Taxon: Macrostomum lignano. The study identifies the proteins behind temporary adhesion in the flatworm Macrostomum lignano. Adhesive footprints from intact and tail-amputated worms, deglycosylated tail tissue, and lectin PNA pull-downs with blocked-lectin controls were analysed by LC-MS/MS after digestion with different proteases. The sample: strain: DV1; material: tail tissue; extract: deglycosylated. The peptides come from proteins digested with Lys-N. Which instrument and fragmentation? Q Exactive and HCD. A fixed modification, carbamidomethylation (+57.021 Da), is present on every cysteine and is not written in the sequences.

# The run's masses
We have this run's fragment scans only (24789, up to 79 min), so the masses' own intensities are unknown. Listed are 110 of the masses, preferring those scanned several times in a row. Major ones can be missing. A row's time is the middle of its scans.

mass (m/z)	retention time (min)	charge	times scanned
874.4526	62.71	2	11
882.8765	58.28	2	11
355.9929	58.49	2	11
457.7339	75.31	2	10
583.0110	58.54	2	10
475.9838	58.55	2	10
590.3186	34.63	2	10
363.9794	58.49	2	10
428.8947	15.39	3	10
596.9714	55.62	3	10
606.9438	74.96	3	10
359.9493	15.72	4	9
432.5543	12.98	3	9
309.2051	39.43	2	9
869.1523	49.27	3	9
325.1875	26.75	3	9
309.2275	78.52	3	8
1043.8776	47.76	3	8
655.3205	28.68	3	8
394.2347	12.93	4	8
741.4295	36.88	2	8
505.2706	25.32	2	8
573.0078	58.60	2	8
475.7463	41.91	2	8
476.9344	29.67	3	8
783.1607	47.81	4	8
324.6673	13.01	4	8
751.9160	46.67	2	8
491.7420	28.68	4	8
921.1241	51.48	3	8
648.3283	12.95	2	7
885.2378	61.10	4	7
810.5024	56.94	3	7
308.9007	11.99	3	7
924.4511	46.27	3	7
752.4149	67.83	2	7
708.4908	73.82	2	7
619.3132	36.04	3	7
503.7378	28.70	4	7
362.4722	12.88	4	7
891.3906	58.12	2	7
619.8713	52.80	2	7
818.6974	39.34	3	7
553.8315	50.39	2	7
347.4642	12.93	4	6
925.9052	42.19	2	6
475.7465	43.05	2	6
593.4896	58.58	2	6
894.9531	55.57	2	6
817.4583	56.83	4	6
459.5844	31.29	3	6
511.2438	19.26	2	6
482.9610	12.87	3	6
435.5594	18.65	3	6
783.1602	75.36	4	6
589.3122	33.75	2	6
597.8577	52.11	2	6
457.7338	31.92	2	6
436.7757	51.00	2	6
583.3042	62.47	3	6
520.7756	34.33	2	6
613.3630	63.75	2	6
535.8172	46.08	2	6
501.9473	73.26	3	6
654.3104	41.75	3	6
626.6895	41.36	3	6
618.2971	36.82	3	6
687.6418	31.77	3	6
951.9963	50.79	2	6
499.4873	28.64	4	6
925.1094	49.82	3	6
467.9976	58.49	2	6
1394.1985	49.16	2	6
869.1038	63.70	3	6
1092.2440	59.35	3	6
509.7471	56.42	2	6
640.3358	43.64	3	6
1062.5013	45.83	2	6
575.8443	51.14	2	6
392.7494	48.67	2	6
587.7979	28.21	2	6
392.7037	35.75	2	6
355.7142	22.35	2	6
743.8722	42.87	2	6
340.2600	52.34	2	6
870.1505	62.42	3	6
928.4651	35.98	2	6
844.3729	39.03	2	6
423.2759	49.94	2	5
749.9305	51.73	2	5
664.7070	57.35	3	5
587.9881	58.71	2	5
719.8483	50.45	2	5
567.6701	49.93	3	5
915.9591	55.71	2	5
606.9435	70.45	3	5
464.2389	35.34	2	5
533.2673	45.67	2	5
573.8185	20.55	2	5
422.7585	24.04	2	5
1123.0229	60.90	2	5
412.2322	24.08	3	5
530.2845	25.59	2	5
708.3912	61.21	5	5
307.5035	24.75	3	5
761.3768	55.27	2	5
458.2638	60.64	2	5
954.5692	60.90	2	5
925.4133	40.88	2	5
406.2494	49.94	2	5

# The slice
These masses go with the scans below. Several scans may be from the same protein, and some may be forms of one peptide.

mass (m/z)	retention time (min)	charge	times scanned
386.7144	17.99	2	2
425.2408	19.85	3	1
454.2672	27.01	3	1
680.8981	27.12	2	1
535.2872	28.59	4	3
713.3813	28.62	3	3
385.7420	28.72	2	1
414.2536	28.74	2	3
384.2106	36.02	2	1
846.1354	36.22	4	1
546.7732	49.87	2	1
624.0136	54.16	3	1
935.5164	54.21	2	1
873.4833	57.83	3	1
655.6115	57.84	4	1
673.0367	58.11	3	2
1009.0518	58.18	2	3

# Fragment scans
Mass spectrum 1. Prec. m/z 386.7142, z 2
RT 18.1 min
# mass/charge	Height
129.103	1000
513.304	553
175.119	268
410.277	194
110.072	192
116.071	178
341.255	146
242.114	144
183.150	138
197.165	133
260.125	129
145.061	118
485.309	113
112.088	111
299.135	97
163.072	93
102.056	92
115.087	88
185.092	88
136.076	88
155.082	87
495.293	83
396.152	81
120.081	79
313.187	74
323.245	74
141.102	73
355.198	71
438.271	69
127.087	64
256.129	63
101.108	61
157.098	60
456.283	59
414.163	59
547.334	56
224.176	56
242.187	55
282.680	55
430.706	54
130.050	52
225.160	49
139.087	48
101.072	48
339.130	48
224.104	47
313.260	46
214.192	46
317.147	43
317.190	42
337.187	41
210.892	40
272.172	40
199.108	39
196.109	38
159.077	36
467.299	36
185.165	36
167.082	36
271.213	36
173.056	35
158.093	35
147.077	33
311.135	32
Proposed sequence: KIVDGPSG (almost certain, 99%)
Ion assignments:
| m/z | ion |
|---|---|
| 513.30 | b5 |
| 341.26 | b3 |
| 242.11 | y3-H2O |
| 260.13 | y3 |
| 145.06 | y2-H2O |
| 485.31 | a5 |
| 299.14 | y4-H2O |
| 163.07 | y2 |
| 495.29 | b5-H2O |
| 323.25 | b3-H2O |
| 438.27 | b4-H2O |
| 101.11 | a1 |
| 456.28 | b4 |
| 414.16 | y5-H2O |
| 224.18 | b2-H2O |
| 242.19 | b2 |
| 225.16 | b2-NH3 |
| 313.26 | a3 |
| 214.19 | a2 |
| 317.15 | y4 |

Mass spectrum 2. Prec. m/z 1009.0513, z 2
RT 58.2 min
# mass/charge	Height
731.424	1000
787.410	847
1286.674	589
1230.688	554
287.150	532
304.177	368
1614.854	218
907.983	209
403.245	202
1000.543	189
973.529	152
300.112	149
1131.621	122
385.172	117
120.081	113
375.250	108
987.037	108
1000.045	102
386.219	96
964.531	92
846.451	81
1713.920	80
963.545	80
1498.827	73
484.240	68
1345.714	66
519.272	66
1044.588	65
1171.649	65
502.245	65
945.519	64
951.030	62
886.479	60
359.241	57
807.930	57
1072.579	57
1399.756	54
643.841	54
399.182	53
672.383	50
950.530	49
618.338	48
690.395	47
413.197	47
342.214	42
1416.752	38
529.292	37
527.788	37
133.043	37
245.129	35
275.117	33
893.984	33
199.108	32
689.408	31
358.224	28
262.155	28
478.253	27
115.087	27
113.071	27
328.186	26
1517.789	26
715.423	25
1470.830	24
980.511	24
Proposed sequence: FRVPTADVSVVDLVCRLA (almost certain, 99%)
Ion assignments:
| m/z | ion |
|---|---|
| 731.42 | y6 |
| 787.41 | b7 |
| 1286.67 | b12 |
| 1230.69 | y11 |
| 287.15 | b2-NH3 |
| 304.18 | b2 |
| 1614.85 | y15 |
| 907.98 | b16(2+) |
| 403.25 | b3 |
| 1000.54 | precursor-NH3(2+) |
| 1131.62 | y10 |
| 385.17 | internal-PTAD |
| 120.08 | imm(F) |
| 375.25 | a3 |
| 1000.05 | precursor-H2O(2+) |
| 386.22 | b3-NH3 |
| 964.53 | b17(2+) |
| 846.45 | y7 |
| 1713.92 | y16 |
| 1498.83 | b14 |
| 484.24 | internal-PTADV |
| 1345.71 | y12 |
| 519.27 | y4 |
| 1044.59 | y9 |
| 1171.65 | b11 |
| 502.25 | y4-NH3 |
| 945.52 | y8 |
| 886.48 | b8 |
| 359.24 | y3 |
| 807.93 | y15(2+) |
| 1072.58 | b10 |
| 1399.76 | b13 |
| 643.84 | b12(2+) |
| 672.38 | b6 |
| 618.34 | y5 |
| 342.21 | y3-NH3 |
| 1416.75 | y13 |
| 529.29 | internal-LVCR |
| 527.79 | b10-H2O(2+) |
| 133.04 | imm(C(cam)) |
| 199.11 | internal-PT |
| 478.25 | b9-H2O(2+) |
| 328.19 | internal-VDL |
| 1517.79 | y14 |
| 1470.83 | a14 |

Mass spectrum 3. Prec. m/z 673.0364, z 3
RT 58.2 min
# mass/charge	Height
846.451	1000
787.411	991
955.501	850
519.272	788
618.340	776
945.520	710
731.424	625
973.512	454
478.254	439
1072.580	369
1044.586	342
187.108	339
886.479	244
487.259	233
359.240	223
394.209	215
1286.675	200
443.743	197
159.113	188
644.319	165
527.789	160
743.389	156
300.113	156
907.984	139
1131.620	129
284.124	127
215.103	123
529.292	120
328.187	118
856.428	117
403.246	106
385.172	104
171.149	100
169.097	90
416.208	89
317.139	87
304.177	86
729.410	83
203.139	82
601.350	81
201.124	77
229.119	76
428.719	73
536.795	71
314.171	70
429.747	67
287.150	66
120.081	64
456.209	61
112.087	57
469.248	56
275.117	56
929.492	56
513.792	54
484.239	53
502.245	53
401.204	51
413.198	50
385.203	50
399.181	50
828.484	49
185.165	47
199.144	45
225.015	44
The same neutral mass as scan 2, in a different charge state and at about the same time. Shared peaks include scan 2's y3, y4, y5, y6, y7, y8, y9 and y10.
Proposed sequence: FRVPTADVSVVDLVCRLA (almost certain, 99%)
Ion assignments:
| m/z | ion |
|---|---|
| 846.45 | y7 |
| 787.41 | b7 |
| 955.50 | b9-H2O |
| 519.27 | y4 |
| 618.34 | y5 |
| 945.52 | y8 |
| 731.42 | y6 |
| 973.51 | b9 |
| 478.25 | b9-H2O(2+) |
| 1072.58 | b10 |
| 1044.59 | y9 |
| 187.11 | internal-VS |
| 886.48 | b8 |
| 487.26 | b9(2+) |
| 359.24 | y3 |
| 394.21 | b7(2+) |
| 1286.68 | b12 |
| 443.74 | b8(2+) |
| 159.11 | internal-VS-CO |
| 527.79 | b10-H2O(2+) |
| 907.98 | b16(2+) |
| 1131.62 | y10 |
| 215.10 | internal-DV |
| 529.29 | internal-LVCR |
| 328.19 | internal-VDL |
| 403.25 | b3 |
| 385.17 | internal-PTAD |
| 171.15 | internal-VV-CO |
| 169.10 | internal-VS-H2O |
| 416.21 | internal-VCR |
| 317.14 | internal-CR |
| 304.18 | b2 |
| 203.14 | y2 |
| 601.35 | b5 |
| 201.12 | internal-DL-CO |
| 229.12 | internal-DL |
| 536.80 | b10(2+) |
| 314.17 | internal-VVD |
| 287.15 | b2-NH3 |
| 120.08 | imm(F) |
| 112.09 | imm(R-NH3) |
| 513.79 | y9-H2O(2+) |
| 484.24 | internal-PTADV |
| 502.25 | y4-NH3 |
| 401.20 | internal-DVSV |
| 385.20 | b7-H2O(2+) |
| 199.14 | internal-VV |

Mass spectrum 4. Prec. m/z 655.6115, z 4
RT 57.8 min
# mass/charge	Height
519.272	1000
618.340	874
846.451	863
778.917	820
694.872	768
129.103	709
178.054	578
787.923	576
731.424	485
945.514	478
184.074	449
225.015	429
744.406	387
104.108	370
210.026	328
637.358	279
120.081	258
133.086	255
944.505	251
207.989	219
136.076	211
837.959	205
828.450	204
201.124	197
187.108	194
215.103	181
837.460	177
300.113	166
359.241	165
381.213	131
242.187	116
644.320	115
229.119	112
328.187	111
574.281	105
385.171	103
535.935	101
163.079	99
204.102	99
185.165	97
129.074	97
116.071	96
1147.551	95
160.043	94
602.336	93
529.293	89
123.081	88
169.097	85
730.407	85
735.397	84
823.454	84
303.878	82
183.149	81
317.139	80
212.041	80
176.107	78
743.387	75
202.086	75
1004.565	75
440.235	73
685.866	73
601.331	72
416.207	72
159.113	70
Proposed sequence: KLTGMAFRVPTADVSVVDLVCRLA picked at isotope +1 (almost certain, 99%)
Ion assignments:
| m/z | ion |
|---|---|
| 519.27 | y4 |
| 618.34 | y5 |
| 846.45 | y7 |
| 778.92 | b15-H2O(2+) |
| 694.87 | b13(2+) |
| 787.92 | b15(2+) |
| 731.42 | y6 |
| 945.51 | y8 |
| 744.41 | b14(2+) |
| 637.36 | b12(2+) |
| 120.08 | imm(F) |
| 944.51 | b18(2+) |
| 837.96 | b16(2+) 13C |
| 201.12 | internal-DL-CO |
| 187.11 | internal-VS |
| 215.10 | internal-DV |
| 837.46 | b16(2+) |
| 359.24 | y3 |
| 242.19 | b2 |
| 229.12 | internal-DL |
| 328.19 | internal-VDL |
| 385.17 | internal-PTAD |
| 602.34 | b6 |
| 529.29 | internal-LVCR |
| 169.10 | internal-VS-H2O |
| 735.40 | b14-H2O(2+) |
| 317.14 | internal-CR |
| 1004.57 | b9 |
| 685.87 | b13-H2O(2+) |
| 416.21 | internal-VCR |
| 159.11 | internal-VS-CO |

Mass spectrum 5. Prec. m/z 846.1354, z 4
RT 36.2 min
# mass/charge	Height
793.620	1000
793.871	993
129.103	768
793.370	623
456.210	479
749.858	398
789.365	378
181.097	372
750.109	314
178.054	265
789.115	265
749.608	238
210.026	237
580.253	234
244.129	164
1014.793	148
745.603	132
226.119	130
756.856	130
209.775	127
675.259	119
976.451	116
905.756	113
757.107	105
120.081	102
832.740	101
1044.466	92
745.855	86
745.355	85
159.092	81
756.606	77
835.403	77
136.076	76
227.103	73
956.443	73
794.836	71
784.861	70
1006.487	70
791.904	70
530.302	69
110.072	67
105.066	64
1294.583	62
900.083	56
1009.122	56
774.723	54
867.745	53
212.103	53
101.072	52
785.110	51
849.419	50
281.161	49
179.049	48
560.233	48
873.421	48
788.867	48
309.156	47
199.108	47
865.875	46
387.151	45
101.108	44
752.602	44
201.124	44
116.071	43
Proposed sequence: not identified

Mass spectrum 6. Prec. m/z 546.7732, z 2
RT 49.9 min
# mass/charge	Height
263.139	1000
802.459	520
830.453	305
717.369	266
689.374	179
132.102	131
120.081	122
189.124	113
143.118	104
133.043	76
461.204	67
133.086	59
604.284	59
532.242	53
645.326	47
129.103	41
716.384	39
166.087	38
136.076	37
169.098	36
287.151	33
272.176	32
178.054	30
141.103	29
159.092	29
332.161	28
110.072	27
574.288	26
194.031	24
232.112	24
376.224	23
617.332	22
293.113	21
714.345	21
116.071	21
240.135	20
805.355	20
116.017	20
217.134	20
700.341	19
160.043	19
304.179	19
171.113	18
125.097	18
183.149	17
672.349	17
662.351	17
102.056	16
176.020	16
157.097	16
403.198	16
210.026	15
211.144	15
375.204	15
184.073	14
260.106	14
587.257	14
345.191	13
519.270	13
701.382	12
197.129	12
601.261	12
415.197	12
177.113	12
Proposed sequence: APAYEICVGL (highly likely, 90%)
Ion assignments:
| m/z | ion |
|---|---|
| 132.10 | y1 |
| 189.12 | y2 |
| 133.04 | imm(C(cam)) |
| 532.24 | b5 |
| 645.33 | b6 |
| 136.08 | imm(Y) |
| 169.10 | b2 |
| 141.10 | a2 |
| 617.33 | a6 |
| 240.14 | b3 |
| 805.36 | b7 |
| 171.11 | y2-H2O |
| 102.06 | imm(E) |
| 403.20 | b4 |
| 375.20 | a4 |

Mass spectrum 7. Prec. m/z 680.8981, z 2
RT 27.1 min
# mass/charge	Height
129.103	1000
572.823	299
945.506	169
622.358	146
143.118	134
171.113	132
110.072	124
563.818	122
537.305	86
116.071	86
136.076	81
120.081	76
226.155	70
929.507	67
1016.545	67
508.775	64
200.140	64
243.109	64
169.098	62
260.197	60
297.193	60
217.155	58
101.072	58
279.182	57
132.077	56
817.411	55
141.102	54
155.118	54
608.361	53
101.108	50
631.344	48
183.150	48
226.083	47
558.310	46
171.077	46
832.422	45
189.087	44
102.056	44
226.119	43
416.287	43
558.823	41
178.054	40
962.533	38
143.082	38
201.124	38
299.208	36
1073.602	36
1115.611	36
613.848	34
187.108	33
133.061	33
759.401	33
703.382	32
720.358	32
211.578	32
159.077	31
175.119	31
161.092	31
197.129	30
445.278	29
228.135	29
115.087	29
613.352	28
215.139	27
Proposed sequence: KPAKYDEIKAVV (almost certain, 99%)
Ion assignments:
| m/z | ion |
|---|---|
| 572.82 | b10(2+) |
| 945.51 | b8 |
| 622.36 | b11(2+) |
| 563.82 | b10-H2O(2+) |
| 537.31 | b9(2+) |
| 136.08 | imm(Y) |
| 226.16 | b2 |
| 297.19 | b3 |
| 217.16 | y2 |
| 279.18 | b3-H2O |
| 101.11 | a1 |
| 832.42 | b7 |
| 102.06 | imm(E) |
| 416.29 | y4 |
| 299.21 | internal-KAV |
| 1073.60 | b9 |
| 613.85 | b11-NH3(2+) |
| 703.38 | b6 |
| 613.35 | b11-H2O(2+) |

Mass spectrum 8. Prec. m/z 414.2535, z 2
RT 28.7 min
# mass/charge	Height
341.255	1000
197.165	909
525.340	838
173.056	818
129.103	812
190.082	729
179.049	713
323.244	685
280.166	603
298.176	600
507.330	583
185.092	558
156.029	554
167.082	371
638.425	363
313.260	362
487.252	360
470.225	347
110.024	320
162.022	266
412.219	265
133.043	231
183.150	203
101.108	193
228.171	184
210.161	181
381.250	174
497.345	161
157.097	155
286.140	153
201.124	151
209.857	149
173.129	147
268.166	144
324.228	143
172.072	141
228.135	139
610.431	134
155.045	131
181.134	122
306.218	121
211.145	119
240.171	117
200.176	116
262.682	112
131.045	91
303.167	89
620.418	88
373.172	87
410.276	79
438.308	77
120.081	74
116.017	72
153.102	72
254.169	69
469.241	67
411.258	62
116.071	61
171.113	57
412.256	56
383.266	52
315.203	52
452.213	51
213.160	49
Proposed sequence: KVIPSLNG (almost certain, 99%)
Ion assignments:
| m/z | ion |
|---|---|
| 341.26 | b3 |
| 525.34 | b5 |
| 173.06 | y2-NH3 |
| 190.08 | y2 |
| 323.24 | b3-H2O |
| 280.17 | internal-IPS-H2O |
| 298.18 | internal-IPS |
| 507.33 | b5-H2O |
| 185.09 | internal-PS |
| 167.08 | internal-PS-H2O |
| 638.43 | b6 |
| 313.26 | a3 |
| 487.25 | y5 |
| 470.23 | y5-NH3 |
| 412.22 | internal-PSLN |
| 101.11 | a1 |
| 228.17 | b2 |
| 210.16 | b2-H2O |
| 497.35 | a5 |
| 157.10 | internal-PS-CO |
| 286.14 | y3-NH3 |
| 201.12 | internal-SL |
| 173.13 | internal-SL-CO |
| 324.23 | b3-NH3 |
| 172.07 | y2-H2O |
| 228.14 | internal-LN |
| 610.43 | a6 |
| 211.15 | b2-NH3 |
| 200.18 | a2 |
| 303.17 | y3 |
| 620.42 | b6-H2O |
| 373.17 | y4-NH3 |
| 438.31 | b4 |
| 254.17 | b5-H2O(2+) |
| 469.24 | y5-H2O |
| 411.26 | internal-IPSL |
| 213.16 | internal-VI |

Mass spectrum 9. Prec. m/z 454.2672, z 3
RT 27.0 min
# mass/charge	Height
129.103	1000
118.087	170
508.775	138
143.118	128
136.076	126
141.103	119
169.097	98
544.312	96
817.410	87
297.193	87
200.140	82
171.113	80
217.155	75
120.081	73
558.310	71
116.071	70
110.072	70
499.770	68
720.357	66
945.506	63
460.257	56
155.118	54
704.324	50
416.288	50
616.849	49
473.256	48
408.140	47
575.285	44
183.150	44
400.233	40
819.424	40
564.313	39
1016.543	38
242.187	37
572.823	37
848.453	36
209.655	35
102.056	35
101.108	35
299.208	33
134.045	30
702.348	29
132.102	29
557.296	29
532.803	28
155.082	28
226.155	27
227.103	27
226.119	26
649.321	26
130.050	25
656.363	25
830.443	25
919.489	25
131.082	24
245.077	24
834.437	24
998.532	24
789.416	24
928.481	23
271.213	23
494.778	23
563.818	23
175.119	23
Same neutral mass and time as scan 7, whose b2, b3, b8, b10(2+), y2 and y4 are here too. So this is probably the same peptide, though this scan can't settle it alone.
Proposed sequence: unidentified

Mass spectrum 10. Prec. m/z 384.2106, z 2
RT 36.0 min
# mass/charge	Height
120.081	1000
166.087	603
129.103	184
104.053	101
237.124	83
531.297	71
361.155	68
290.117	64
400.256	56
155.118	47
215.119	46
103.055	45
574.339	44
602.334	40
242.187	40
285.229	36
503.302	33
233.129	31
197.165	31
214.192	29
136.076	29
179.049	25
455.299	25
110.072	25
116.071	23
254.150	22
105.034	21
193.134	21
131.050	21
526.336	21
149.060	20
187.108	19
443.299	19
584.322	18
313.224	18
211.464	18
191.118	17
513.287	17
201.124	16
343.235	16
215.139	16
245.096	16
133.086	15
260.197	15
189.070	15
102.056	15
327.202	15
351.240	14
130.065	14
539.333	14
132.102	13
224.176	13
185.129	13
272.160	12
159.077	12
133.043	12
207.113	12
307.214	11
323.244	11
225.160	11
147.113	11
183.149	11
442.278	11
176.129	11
Proposed sequence: KLTGMAF (almost certain, 99%)
Ion assignments:
| m/z | ion |
|---|---|
| 120.08 | imm(F) |
| 166.09 | y1 |
| 104.05 | imm(M) |
| 237.12 | y2 |
| 531.30 | b5 |
| 361.16 | internal-TGMA |
| 290.12 | internal-TGM |
| 400.26 | b4 |
| 574.34 | a6 |
| 602.33 | b6 |
| 242.19 | b2 |
| 503.30 | a5 |
| 214.19 | a2 |
| 254.15 | internal-LTG-H2O |
| 584.32 | b6-H2O |
| 513.29 | b5-H2O |
| 343.24 | b3 |
| 215.14 | internal-LT |
| 189.07 | internal-GM |
| 224.18 | b2-H2O |
| 272.16 | internal-LTG |
| 159.08 | internal-TG |
| 225.16 | b2-NH3 |

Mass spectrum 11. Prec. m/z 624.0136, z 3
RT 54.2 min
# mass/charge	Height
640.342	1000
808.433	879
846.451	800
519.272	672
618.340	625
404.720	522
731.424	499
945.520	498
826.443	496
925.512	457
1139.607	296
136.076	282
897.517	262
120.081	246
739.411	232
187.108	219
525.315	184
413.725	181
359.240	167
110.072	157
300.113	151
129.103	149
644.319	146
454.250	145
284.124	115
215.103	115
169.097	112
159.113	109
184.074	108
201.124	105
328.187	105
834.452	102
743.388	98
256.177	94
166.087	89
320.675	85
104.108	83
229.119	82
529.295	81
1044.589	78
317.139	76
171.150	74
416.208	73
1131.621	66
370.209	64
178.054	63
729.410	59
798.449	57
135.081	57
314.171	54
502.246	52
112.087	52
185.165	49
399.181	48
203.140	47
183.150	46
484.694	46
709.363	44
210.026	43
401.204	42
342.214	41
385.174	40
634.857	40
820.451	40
Compared with scan 3, the neutral mass is about 147.07 Da lighter. Shared peaks include that scan's y3, y4, y5, y6, y7, y8, y9 and y10. Moved by the same mass, divided by the ion's charge: that scan's b3 to 256.18 (b2 here), b7 to 640.34 (b6 here), b7(2+) to 320.68 (b6(2+) here), b8 to 739.41 (b7 here), b8(2+) to 370.21 (b7(2+) here).
Proposed sequence: RVPTADVSVVDLVCRLA (almost certain, 99%)
Ion assignments:
| m/z | ion |
|---|---|
| 640.34 | b6 |
| 808.43 | b8-H2O |
| 846.45 | y7 |
| 519.27 | y4 |
| 618.34 | y5 |
| 404.72 | b8-H2O(2+) |
| 731.42 | y6 |
| 945.52 | y8 |
| 826.44 | b8 |
| 925.51 | b9 |
| 1139.61 | b11 |
| 897.52 | a9 |
| 739.41 | b7 |
| 187.11 | internal-VS |
| 525.32 | b5 |
| 413.73 | b8(2+) |
| 359.24 | y3 |
| 454.25 | b9-H2O(2+) |
| 215.10 | internal-DV |
| 169.10 | internal-VS-H2O |
| 159.11 | internal-VS-CO |
| 201.12 | internal-DL-CO |
| 328.19 | internal-VDL |
| 834.45 | b15(2+) |
| 256.18 | b2 |
| 320.68 | b6(2+) |
| 229.12 | internal-DL |
| 529.30 | internal-LVCR |
| 1044.59 | y9 |
| 317.14 | internal-CR |
| 416.21 | internal-VCR |
| 1131.62 | y10 |
| 370.21 | b7(2+) |
| 798.45 | a8 |
| 314.17 | internal-VVD |
| 502.25 | y4-NH3 |
| 112.09 | imm(R-NH3) |
| 203.14 | y2 |
| 401.20 | internal-DVSV |
| 342.21 | y3-NH3 |
| 385.17 | internal-PTAD |

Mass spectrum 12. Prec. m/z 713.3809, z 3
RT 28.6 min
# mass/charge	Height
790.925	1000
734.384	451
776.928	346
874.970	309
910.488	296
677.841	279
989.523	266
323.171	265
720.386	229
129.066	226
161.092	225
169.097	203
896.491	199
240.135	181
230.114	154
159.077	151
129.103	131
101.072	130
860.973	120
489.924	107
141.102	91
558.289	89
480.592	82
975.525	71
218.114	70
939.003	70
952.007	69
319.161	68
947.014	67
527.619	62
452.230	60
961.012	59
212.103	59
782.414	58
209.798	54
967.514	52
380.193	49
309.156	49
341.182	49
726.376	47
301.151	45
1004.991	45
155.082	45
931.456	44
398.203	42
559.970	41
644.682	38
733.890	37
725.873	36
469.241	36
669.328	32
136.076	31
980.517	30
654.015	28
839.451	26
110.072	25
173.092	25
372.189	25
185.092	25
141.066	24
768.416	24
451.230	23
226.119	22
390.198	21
Proposed sequence: KQWRDGRGAGQNIIPAATGAA (highly likely, 90%)
Ion assignments:
| m/z | ion |
|---|---|
| 790.93 | b14(2+) |
| 734.38 | b13(2+) |
| 874.97 | b16(2+) |
| 910.49 | b17(2+) |
| 677.84 | b12(2+) |
| 989.52 | b19(2+) |
| 129.07 | internal-GA |
| 161.09 | y2 |
| 169.10 | internal-PA |
| 240.14 | b2-NH3 |
| 230.11 | internal-ATG |
| 159.08 | internal-TG |
| 101.07 | imm(Q) |
| 141.10 | internal-PA-CO |
| 558.29 | y7 |
| 218.11 | y3 |
| 952.01 | b18-H2O(2+) |
| 319.16 | y4 |
| 961.01 | b18(2+) |
| 212.10 | internal-ATG-H2O |
| 782.41 | b14-NH3(2+) |
| 341.18 | internal-PAAT |
| 726.38 | b13-NH3(2+) 13C |
| 301.15 | y4-H2O |
| 155.08 | internal-AT-H2O |
| 398.20 | internal-PAATG |
| 725.87 | b13-NH3(2+) |
| 469.24 | internal-PAATGA |
| 669.33 | b12-NH3(2+) |
| 980.52 | b19-H2O(2+) |
| 839.45 | b15(2+) |
| 173.09 | internal-AT |
| 372.19 | y5-H2O |
| 141.07 | internal-TG-H2O |
| 390.20 | y5 |

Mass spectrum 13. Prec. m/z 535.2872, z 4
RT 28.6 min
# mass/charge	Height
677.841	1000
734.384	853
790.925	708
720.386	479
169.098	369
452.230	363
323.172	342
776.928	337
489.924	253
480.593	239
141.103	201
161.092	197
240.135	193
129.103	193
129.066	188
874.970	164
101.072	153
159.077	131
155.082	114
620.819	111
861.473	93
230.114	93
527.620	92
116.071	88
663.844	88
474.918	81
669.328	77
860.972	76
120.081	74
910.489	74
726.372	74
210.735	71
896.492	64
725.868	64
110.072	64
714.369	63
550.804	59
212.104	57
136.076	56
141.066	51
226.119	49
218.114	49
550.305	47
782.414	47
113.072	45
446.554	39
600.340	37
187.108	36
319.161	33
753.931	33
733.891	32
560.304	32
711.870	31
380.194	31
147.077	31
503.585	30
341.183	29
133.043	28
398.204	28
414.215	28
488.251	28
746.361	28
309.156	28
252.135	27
The same neutral mass as scan 12, at another charge and at about the same time. Shared peaks include scan 12's b12(2+), b13(2+), b14(2+), b16(2+), b17(2+), y2, y3 and y4.
Proposed sequence: KQWRDGRGAGQNIIPAATGAA (highly likely, 90%)
Ion assignments:
| m/z | ion |
|---|---|
| 677.84 | b12(2+) |
| 734.38 | b13(2+) |
| 790.93 | b14(2+) |
| 169.10 | internal-PA |
| 452.23 | b12(3+) |
| 489.92 | b13(3+) |
| 141.10 | internal-PA-CO |
| 161.09 | y2 |
| 240.14 | b2-NH3 |
| 129.07 | internal-GA |
| 874.97 | b16(2+) |
| 101.07 | imm(Q) |
| 159.08 | internal-TG |
| 620.82 | b11(2+) |
| 230.11 | internal-ATG |
| 527.62 | b14(3+) |
| 669.33 | b12-NH3(2+) |
| 910.49 | b17(2+) |
| 726.37 | b13-NH3(2+) 13C |
| 725.87 | b13-NH3(2+) |
| 714.37 | b5 |
| 212.10 | internal-ATG-H2O |
| 141.07 | internal-TG-H2O |
| 218.11 | y3 |
| 782.41 | b14-NH3(2+) |
| 319.16 | y4 |
| 341.18 | internal-PAAT |
| 398.20 | internal-PAATG |
| 414.22 | b11(3+) |

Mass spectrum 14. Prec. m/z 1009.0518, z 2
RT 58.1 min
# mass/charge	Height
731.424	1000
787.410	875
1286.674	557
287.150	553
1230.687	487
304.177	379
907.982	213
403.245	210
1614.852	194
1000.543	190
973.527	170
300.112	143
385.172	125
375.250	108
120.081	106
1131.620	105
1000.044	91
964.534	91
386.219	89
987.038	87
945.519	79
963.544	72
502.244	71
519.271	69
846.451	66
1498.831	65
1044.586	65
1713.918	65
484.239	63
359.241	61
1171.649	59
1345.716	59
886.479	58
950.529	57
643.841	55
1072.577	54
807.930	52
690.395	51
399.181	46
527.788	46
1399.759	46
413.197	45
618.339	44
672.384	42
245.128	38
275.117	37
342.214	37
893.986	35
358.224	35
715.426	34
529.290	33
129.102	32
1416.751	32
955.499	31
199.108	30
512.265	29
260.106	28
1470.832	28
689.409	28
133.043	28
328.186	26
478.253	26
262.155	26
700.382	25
Same precursor as scan 2 and at about the same time. Shared peaks include that scan's y9, y10, y11, y12, y13, y15, y15(2+) and y16.
Proposed sequence: FRVPTADVSVVDLVCRLA (almost certain, 99%)
Ion assignments:
| m/z | ion |
|---|---|
| 731.42 | y6 |
| 787.41 | b7 |
| 1286.67 | b12 |
| 287.15 | b2-NH3 |
| 1230.69 | y11 |
| 304.18 | b2 |
| 907.98 | b16(2+) |
| 403.25 | b3 |
| 1614.85 | y15 |
| 1000.54 | precursor-NH3(2+) |
| 385.17 | internal-PTAD |
| 375.25 | a3 |
| 120.08 | imm(F) |
| 1131.62 | y10 |
| 1000.04 | precursor-H2O(2+) |
| 964.53 | b17(2+) |
| 386.22 | b3-NH3 |
| 945.52 | y8 |
| 502.24 | y4-NH3 |
| 519.27 | y4 |
| 846.45 | y7 |
| 1498.83 | b14 |
| 1044.59 | y9 |
| 1713.92 | y16 |
| 484.24 | internal-PTADV |
| 359.24 | y3 |
| 1171.65 | b11 |
| 1345.72 | y12 |
| 886.48 | b8 |
| 643.84 | b12(2+) |
| 1072.58 | b10 |
| 807.93 | y15(2+) |
| 527.79 | b10-H2O(2+) |
| 1399.76 | b13 |
| 618.34 | y5 |
| 672.38 | b6 |
| 342.21 | y3-NH3 |
| 529.29 | internal-LVCR |
| 1416.75 | y13 |
| 955.50 | b9-H2O |
| 199.11 | internal-PT |
| 260.11 | internal-VC |
| 1470.83 | a14 |
| 133.04 | imm(C(cam)) |
| 328.19 | internal-VDL |
| 478.25 | b9-H2O(2+) |
| 700.38 | b13(2+) |

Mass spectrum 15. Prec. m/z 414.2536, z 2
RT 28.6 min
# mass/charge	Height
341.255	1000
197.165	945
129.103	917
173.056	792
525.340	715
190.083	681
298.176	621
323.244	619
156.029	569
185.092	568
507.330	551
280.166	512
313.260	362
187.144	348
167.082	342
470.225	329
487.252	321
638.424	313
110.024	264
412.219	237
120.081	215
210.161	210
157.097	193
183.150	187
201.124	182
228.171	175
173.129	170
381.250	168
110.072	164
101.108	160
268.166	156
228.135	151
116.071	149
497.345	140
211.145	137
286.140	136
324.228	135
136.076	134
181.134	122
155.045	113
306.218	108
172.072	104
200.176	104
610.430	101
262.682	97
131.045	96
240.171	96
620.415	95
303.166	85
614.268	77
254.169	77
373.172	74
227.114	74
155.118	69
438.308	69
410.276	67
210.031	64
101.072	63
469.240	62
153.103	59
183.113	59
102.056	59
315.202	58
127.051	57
The same precursor as scan 8 and at about the same time. Shared peaks include that scan's b2, b3, b4, b5, b6, y2, y3 and y5.
Proposed sequence: KVIPSLNG (almost certain, 99%)
Ion assignments:
| m/z | ion |
|---|---|
| 341.26 | b3 |
| 173.06 | y2-NH3 |
| 525.34 | b5 |
| 190.08 | y2 |
| 298.18 | internal-IPS |
| 323.24 | b3-H2O |
| 185.09 | internal-PS |
| 507.33 | b5-H2O |
| 280.17 | internal-IPS-H2O |
| 313.26 | a3 |
| 167.08 | internal-PS-H2O |
| 470.23 | y5-NH3 |
| 487.25 | y5 |
| 638.42 | b6 |
| 412.22 | internal-PSLN |
| 210.16 | b2-H2O |
| 157.10 | internal-PS-CO |
| 201.12 | internal-SL |
| 228.17 | b2 |
| 173.13 | internal-SL-CO |
| 101.11 | a1 |
| 228.14 | internal-LN |
| 497.35 | a5 |
| 211.15 | b2-NH3 |
| 286.14 | y3-NH3 |
| 324.23 | b3-NH3 |
| 172.07 | y2-H2O |
| 200.18 | a2 |
| 610.43 | a6 |
| 620.42 | b6-H2O |
| 303.17 | y3 |
| 254.17 | b5-H2O(2+) |
| 373.17 | y4-NH3 |
| 438.31 | b4 |
| 469.24 | y5-H2O |
| 183.11 | internal-SL-H2O |

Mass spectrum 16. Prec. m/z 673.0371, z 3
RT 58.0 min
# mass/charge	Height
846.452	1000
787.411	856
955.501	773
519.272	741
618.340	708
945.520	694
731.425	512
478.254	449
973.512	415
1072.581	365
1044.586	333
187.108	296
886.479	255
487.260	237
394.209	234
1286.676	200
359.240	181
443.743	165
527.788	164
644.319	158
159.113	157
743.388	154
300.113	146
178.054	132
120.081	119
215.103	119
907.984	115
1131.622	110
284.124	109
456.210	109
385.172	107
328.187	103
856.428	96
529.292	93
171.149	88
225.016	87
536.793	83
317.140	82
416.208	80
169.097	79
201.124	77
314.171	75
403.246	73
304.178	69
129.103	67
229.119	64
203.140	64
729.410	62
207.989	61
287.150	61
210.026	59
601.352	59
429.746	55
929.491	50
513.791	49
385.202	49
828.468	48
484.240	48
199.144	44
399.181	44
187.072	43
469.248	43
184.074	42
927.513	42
Same neutral mass as scan 14, in a different charge state and at about the same time. Shared peaks include scan 14's y3, y4, y5, y6, y7, y8, y9 and y10.
Proposed sequence: FRVPTADVSVVDLVCRLA (almost certain, 99%)
Ion assignments:
| m/z | ion |
|---|---|
| 846.45 | y7 |
| 787.41 | b7 |
| 955.50 | b9-H2O |
| 519.27 | y4 |
| 618.34 | y5 |
| 945.52 | y8 |
| 731.43 | y6 |
| 478.25 | b9-H2O(2+) |
| 973.51 | b9 |
| 1072.58 | b10 |
| 1044.59 | y9 |
| 187.11 | internal-VS |
| 886.48 | b8 |
| 487.26 | b9(2+) |
| 394.21 | b7(2+) |
| 1286.68 | b12 |
| 359.24 | y3 |
| 443.74 | b8(2+) |
| 527.79 | b10-H2O(2+) |
| 159.11 | internal-VS-CO |
| 120.08 | imm(F) |
| 215.10 | internal-DV |
| 907.98 | b16(2+) |
| 1131.62 | y10 |
| 385.17 | internal-PTAD |
| 328.19 | internal-VDL |
| 529.29 | internal-LVCR |
| 171.15 | internal-VV-CO |
| 536.79 | b10(2+) |
| 317.14 | internal-CR |
| 416.21 | internal-VCR |
| 169.10 | internal-VS-H2O |
| 201.12 | internal-DL-CO |
| 314.17 | internal-VVD |
| 403.25 | b3 |
| 304.18 | b2 |
| 229.12 | internal-DL |
| 203.14 | y2 |
| 287.15 | b2-NH3 |
| 601.35 | b5 |
| 513.79 | y9-H2O(2+) |
| 385.20 | b7-H2O(2+) |
| 484.24 | internal-PTADV |
| 199.14 | internal-VV |
| 187.07 | internal-AD |
| 927.51 | y8-H2O |

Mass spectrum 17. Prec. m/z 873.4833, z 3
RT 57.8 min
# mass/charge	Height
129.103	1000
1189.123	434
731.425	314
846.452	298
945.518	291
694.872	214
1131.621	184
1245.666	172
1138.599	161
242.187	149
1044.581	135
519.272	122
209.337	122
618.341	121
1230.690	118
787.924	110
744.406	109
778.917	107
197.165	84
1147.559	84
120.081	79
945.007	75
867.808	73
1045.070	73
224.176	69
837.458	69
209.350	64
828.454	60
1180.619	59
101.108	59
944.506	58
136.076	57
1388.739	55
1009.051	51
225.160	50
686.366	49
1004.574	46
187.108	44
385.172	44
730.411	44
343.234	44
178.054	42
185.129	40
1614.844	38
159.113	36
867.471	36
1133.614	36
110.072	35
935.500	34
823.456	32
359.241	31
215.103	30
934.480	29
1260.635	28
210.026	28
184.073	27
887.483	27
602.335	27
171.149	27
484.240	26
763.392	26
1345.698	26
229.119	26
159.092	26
Against scan 16, this peptide measures about 601.34 Da heavier. Shared peaks include that scan's y3, y4, y5, y6, y7, y8, y9 and y10. Moved by the same mass, divided by the ion's charge: that scan's b3 to 1004.57 (b9 here), b7 to 1388.74 (b13 here), b7(2+) to 694.87 (b13(2+) here), b8(2+) to 744.41 (b14(2+) here), b9(2+) to 787.92 (b15(2+) here).
Proposed sequence: KLTGMAFRVPTADVSVVDLVCRLA (almost certain, 99%)
Ion assignments:
| m/z | ion |
|---|---|
| 1189.12 | y22(2+) |
| 731.43 | y6 |
| 846.45 | y7 |
| 945.52 | y8 |
| 694.87 | b13(2+) |
| 1131.62 | y10 |
| 1245.67 | y23(2+) |
| 1138.60 | y21(2+) |
| 242.19 | b2 |
| 1044.58 | y9 |
| 519.27 | y4 |
| 618.34 | y5 |
| 1230.69 | y11 |
| 787.92 | b15(2+) |
| 744.41 | b14(2+) |
| 778.92 | b15-H2O(2+) |
| 120.08 | imm(F) |
| 945.01 | b18(2+) 13C |
| 867.81 | precursor-NH3(3+) |
| 224.18 | b2-H2O |
| 837.46 | b16(2+) |
| 1180.62 | y22-NH3(2+) |
| 101.11 | a1 |
| 944.51 | b18(2+) |
| 1388.74 | b13 |
| 1009.05 | y18(2+) |
| 225.16 | b2-NH3 |
| 686.37 | b13-NH3(2+) |
| 1004.57 | b9 |
| 187.11 | internal-VS |
| 385.17 | internal-PTAD |
| 343.23 | b3 |
| 185.13 | y2-H2O |
| 1614.84 | y15 |
| 159.11 | internal-VS-CO |
| 867.47 | precursor-H2O(3+) |
| 359.24 | y3 |
| 215.10 | internal-DV |
| 602.34 | b6 |
| 484.24 | internal-PTADV |
| 229.12 | internal-DL |

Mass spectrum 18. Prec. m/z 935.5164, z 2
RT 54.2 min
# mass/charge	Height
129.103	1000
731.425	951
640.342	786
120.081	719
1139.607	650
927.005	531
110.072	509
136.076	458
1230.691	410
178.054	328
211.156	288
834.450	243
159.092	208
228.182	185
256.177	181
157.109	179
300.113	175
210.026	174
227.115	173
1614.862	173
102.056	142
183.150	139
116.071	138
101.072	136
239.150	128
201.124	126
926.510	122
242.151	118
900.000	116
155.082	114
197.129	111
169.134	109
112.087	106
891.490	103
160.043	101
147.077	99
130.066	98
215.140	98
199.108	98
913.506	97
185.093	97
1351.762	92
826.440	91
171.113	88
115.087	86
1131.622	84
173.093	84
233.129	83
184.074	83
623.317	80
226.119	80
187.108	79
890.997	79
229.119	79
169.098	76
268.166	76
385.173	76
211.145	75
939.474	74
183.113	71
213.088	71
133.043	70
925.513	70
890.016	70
Same neutral mass as scan 11, in a different charge state and at about the same time. Shared peaks include scan 11's b2, b6, b8, b9, b11, b15(2+), y6 and y10.
Proposed sequence: RVPTADVSVVDLVCRLA (almost certain, 99%)
Ion assignments:
| m/z | ion |
|---|---|
| 731.43 | y6 |
| 640.34 | b6 |
| 1139.61 | b11 |
| 927.01 | precursor-NH3(2+) |
| 1230.69 | y11 |
| 834.45 | b15(2+) |
| 228.18 | a2 |
| 256.18 | b2 |
| 1614.86 | y15 |
| 239.15 | b2-NH3 |
| 926.51 | precursor-H2O(2+) |
| 112.09 | imm(R-NH3) |
| 1351.76 | b13 |
| 826.44 | b8 |
| 1131.62 | y10 |
| 623.32 | b6-NH3 |
| 891.00 | b16(2+) |
| 385.17 | internal-PTAD |
| 133.04 | imm(C(cam)) |
| 925.51 | b9 |

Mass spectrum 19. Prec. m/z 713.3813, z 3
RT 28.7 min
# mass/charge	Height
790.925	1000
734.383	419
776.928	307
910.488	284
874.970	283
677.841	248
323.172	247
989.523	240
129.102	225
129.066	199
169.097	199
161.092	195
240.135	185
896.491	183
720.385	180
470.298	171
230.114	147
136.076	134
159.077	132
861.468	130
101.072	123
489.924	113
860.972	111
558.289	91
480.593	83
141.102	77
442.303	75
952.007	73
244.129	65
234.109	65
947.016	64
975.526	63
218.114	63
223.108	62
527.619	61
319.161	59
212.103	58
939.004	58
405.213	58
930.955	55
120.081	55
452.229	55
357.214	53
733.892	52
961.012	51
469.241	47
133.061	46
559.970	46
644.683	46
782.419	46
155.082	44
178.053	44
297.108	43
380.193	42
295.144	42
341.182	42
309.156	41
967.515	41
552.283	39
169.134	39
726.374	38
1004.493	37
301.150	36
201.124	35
Same precursor as scan 12 and at about the same time. Recurring here: that scan's b16(2+), b17(2+), b18(2+), b19(2+), y2, y3, y4 and y7.
Proposed sequence: KQWRDGRGAGQNIIPAATGAA (highly likely, 90%)
Ion assignments:
| m/z | ion |
|---|---|
| 790.93 | b14(2+) |
| 734.38 | b13(2+) |
| 910.49 | b17(2+) |
| 874.97 | b16(2+) |
| 677.84 | b12(2+) |
| 989.52 | b19(2+) |
| 129.07 | internal-GA |
| 169.10 | internal-PA |
| 161.09 | y2 |
| 240.14 | b2-NH3 |
| 230.11 | internal-ATG |
| 159.08 | internal-TG |
| 101.07 | imm(Q) |
| 558.29 | y7 |
| 141.10 | internal-PA-CO |
| 952.01 | b18-H2O(2+) |
| 244.13 | internal-AAT |
| 218.11 | y3 |
| 319.16 | y4 |
| 212.10 | internal-ATG-H2O |
| 120.08 | b2-H2O(2+) |
| 961.01 | b18(2+) |
| 469.24 | internal-PAATGA |
| 782.42 | b14-NH3(2+) |
| 341.18 | internal-PAAT |
| 301.15 | y4-H2O |

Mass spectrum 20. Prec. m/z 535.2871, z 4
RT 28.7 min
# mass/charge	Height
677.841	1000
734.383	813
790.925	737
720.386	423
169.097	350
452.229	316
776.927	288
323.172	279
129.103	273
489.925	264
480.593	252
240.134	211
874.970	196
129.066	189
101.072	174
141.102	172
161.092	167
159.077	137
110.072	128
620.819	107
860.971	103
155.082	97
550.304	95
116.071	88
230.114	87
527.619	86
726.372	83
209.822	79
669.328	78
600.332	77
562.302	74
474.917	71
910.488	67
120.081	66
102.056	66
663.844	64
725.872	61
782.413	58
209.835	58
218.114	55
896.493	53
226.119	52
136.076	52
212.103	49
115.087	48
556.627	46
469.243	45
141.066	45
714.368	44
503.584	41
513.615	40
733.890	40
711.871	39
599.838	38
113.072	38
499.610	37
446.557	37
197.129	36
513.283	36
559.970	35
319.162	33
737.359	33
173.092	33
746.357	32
The same precursor as scan 13 and at about the same time. The peaks in common include that scan's b13(3+), b14(2+), b14(3+), b16(2+), b17(2+), y2, y3 and y4.
Proposed sequence: KQWRDGRGAGQNIIPAATGAA (almost certain, 99%)
Ion assignments:
| m/z | ion |
|---|---|
| 677.84 | b12(2+) |
| 734.38 | b13(2+) |
| 790.93 | b14(2+) |
| 169.10 | internal-PA |
| 452.23 | b12(3+) |
| 489.93 | b13(3+) |
| 240.13 | b2-NH3 |
| 874.97 | b16(2+) |
| 129.07 | internal-GA |
| 101.07 | imm(Q) |
| 141.10 | internal-PA-CO |
| 161.09 | y2 |
| 159.08 | internal-TG |
| 620.82 | b11(2+) |
| 155.08 | internal-AT-H2O |
| 230.11 | internal-ATG |
| 527.62 | b14(3+) |
| 726.37 | b13-NH3(2+) 13C |
| 669.33 | b12-NH3(2+) |
| 910.49 | b17(2+) |
| 725.87 | b13-NH3(2+) |
| 782.41 | b14-NH3(2+) |
| 218.11 | y3 |
| 212.10 | internal-ATG-H2O |
| 469.24 | internal-PAATGA |
| 141.07 | internal-TG-H2O |
| 714.37 | b5 |
| 559.97 | b15(3+) |
| 319.16 | y4 |
| 173.09 | internal-AT |

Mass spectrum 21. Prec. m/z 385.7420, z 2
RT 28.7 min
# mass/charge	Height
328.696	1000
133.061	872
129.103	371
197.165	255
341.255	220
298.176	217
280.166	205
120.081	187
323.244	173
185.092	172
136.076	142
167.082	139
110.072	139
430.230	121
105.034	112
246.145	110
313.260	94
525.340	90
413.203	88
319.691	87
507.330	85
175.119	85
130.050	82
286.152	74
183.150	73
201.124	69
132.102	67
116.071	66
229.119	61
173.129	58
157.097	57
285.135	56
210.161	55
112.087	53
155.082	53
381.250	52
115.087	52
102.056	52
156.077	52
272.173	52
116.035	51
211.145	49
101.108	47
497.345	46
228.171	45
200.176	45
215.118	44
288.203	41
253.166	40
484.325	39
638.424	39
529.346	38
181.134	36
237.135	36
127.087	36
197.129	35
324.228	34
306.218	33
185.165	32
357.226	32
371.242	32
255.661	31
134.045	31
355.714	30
Relative to scan 8, the neutral mass is about 57.02 Da lighter. The peaks in common include scan 8's b2, b3, b5 and b6. Shifted by that mass: scan 8's y2 to 133.06 (y1 here), y3 to 246.15 (y2 here), y5 to 430.23 (y4 here).
Proposed sequence: KVIPSLN (almost certain, 99%)
Ion assignments:
| m/z | ion |
|---|---|
| 133.06 | y1 |
| 341.26 | b3 |
| 298.18 | internal-IPS |
| 280.17 | internal-IPS-H2O |
| 323.24 | b3-H2O |
| 430.23 | y4 |
| 246.15 | y2 |
| 313.26 | a3 |
| 525.34 | b5 |
| 413.20 | y4-NH3 |
| 507.33 | b5-H2O |
| 229.12 | y2-NH3 |
| 210.16 | b2-H2O |
| 116.04 | y1-NH3 |
| 211.15 | b2-NH3 |
| 101.11 | a1 |
| 497.35 | a5 |
| 228.17 | b2 |
| 200.18 | a2 |
| 638.42 | b6 |
| 324.23 | b3-NH3 |

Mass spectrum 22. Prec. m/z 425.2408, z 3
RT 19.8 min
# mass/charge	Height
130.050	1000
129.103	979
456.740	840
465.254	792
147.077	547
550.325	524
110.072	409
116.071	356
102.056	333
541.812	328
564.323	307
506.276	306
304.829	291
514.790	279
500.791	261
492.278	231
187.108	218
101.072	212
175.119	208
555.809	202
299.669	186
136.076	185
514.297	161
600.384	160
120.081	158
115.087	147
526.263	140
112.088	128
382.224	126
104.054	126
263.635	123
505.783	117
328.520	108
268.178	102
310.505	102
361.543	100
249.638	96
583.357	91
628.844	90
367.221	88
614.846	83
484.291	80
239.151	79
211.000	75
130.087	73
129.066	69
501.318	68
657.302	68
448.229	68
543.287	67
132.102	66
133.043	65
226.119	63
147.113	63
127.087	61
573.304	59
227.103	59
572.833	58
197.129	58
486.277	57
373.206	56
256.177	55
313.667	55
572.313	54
Proposed sequence: KREEMVRVVQ (almost certain, 99%)
Ion assignments:
| m/z | ion |
|---|---|
| 130.05 | y1-NH3 |
| 456.74 | b7-NH3(2+) |
| 465.25 | b7(2+) |
| 147.08 | y1 |
| 102.06 | imm(E) |
| 564.32 | b9(2+) |
| 506.28 | b8-NH3(2+) |
| 514.79 | b8(2+) |
| 101.07 | imm(Q) |
| 555.81 | b9-NH3(2+) |
| 600.38 | y5 |
| 526.26 | b4-NH3 |
| 112.09 | imm(R-NH3) |
| 104.05 | imm(M) |
| 263.64 | b4-NH3(2+) |
| 505.78 | b8-H2O(2+) |
| 268.18 | b2-NH3 |
| 583.36 | y5-NH3 |
| 484.29 | y4-NH3 |
| 129.07 | y1-H2O |
| 501.32 | y4 |
| 657.30 | b5-NH3 |
| 543.29 | b4 |
| 573.30 | y9(2+) |
| 256.18 | internal-VR |

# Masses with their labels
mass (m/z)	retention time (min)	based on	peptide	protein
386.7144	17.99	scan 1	KIVDGPSG	Uncharacterized protein (A0A267F303)
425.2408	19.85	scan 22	KREEMVRVVQ	60S ribosomal protein L36 (A0A267FG18)
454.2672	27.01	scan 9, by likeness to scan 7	KPAKYDEIKAVV	Uncharacterized protein (A0A267F303)
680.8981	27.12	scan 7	KPAKYDEIKAVV	Uncharacterized protein (A0A267F303)
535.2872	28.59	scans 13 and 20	KQWRDGRGAGQNIIPAATGAA	Uncharacterized protein (A0A267F303)
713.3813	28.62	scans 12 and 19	KQWRDGRGAGQNIIPAATGAA	Uncharacterized protein (A0A267F303)
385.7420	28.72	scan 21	KVIPSLN	Uncharacterized protein (A0A267F303)
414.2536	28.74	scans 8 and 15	KVIPSLNG	Uncharacterized protein (A0A267F303)
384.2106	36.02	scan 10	KLTGMAF	Uncharacterized protein (A0A267F303)
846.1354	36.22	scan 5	unknown	-
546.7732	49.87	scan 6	APAYEICVGL	60S ribosomal protein L36 (A0A267FG18)
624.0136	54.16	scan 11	RVPTADVSVVDLVCRLA	Uncharacterized protein (A0A267F303)
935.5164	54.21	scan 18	RVPTADVSVVDLVCRLA	Uncharacterized protein (A0A267F303)
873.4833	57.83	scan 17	KLTGMAFRVPTADVSVVDLVCRLA	Uncharacterized protein (A0A267F303)
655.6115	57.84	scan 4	KLTGMAFRVPTADVSVVDLVCRLA picked at isotope +1	Uncharacterized protein (A0A267F303)
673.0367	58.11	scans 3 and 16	FRVPTADVSVVDLVCRLA	Uncharacterized protein (A0A267F303)
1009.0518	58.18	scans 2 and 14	FRVPTADVSVVDLVCRLA	Uncharacterized protein (A0A267F303)

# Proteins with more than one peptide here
- Scans 1, 2, 3, 4, 7, 8, 10, 11, 12, 13, 14, 15, 16, 17, 18, 19, 20 and 21: 9 peptides of Uncharacterized protein (BOX15_Mlig029440g2, A0A267F303). These scans cover residues 186-214 and 219-262 of its 337 residues.
- Scans 6 and 22: 2 peptides of 60S ribosomal protein L36 (BOX15_Mlig001005g1, A0A267FG18). These scans cover residues 2-11 and 86-95 of its 105 residues.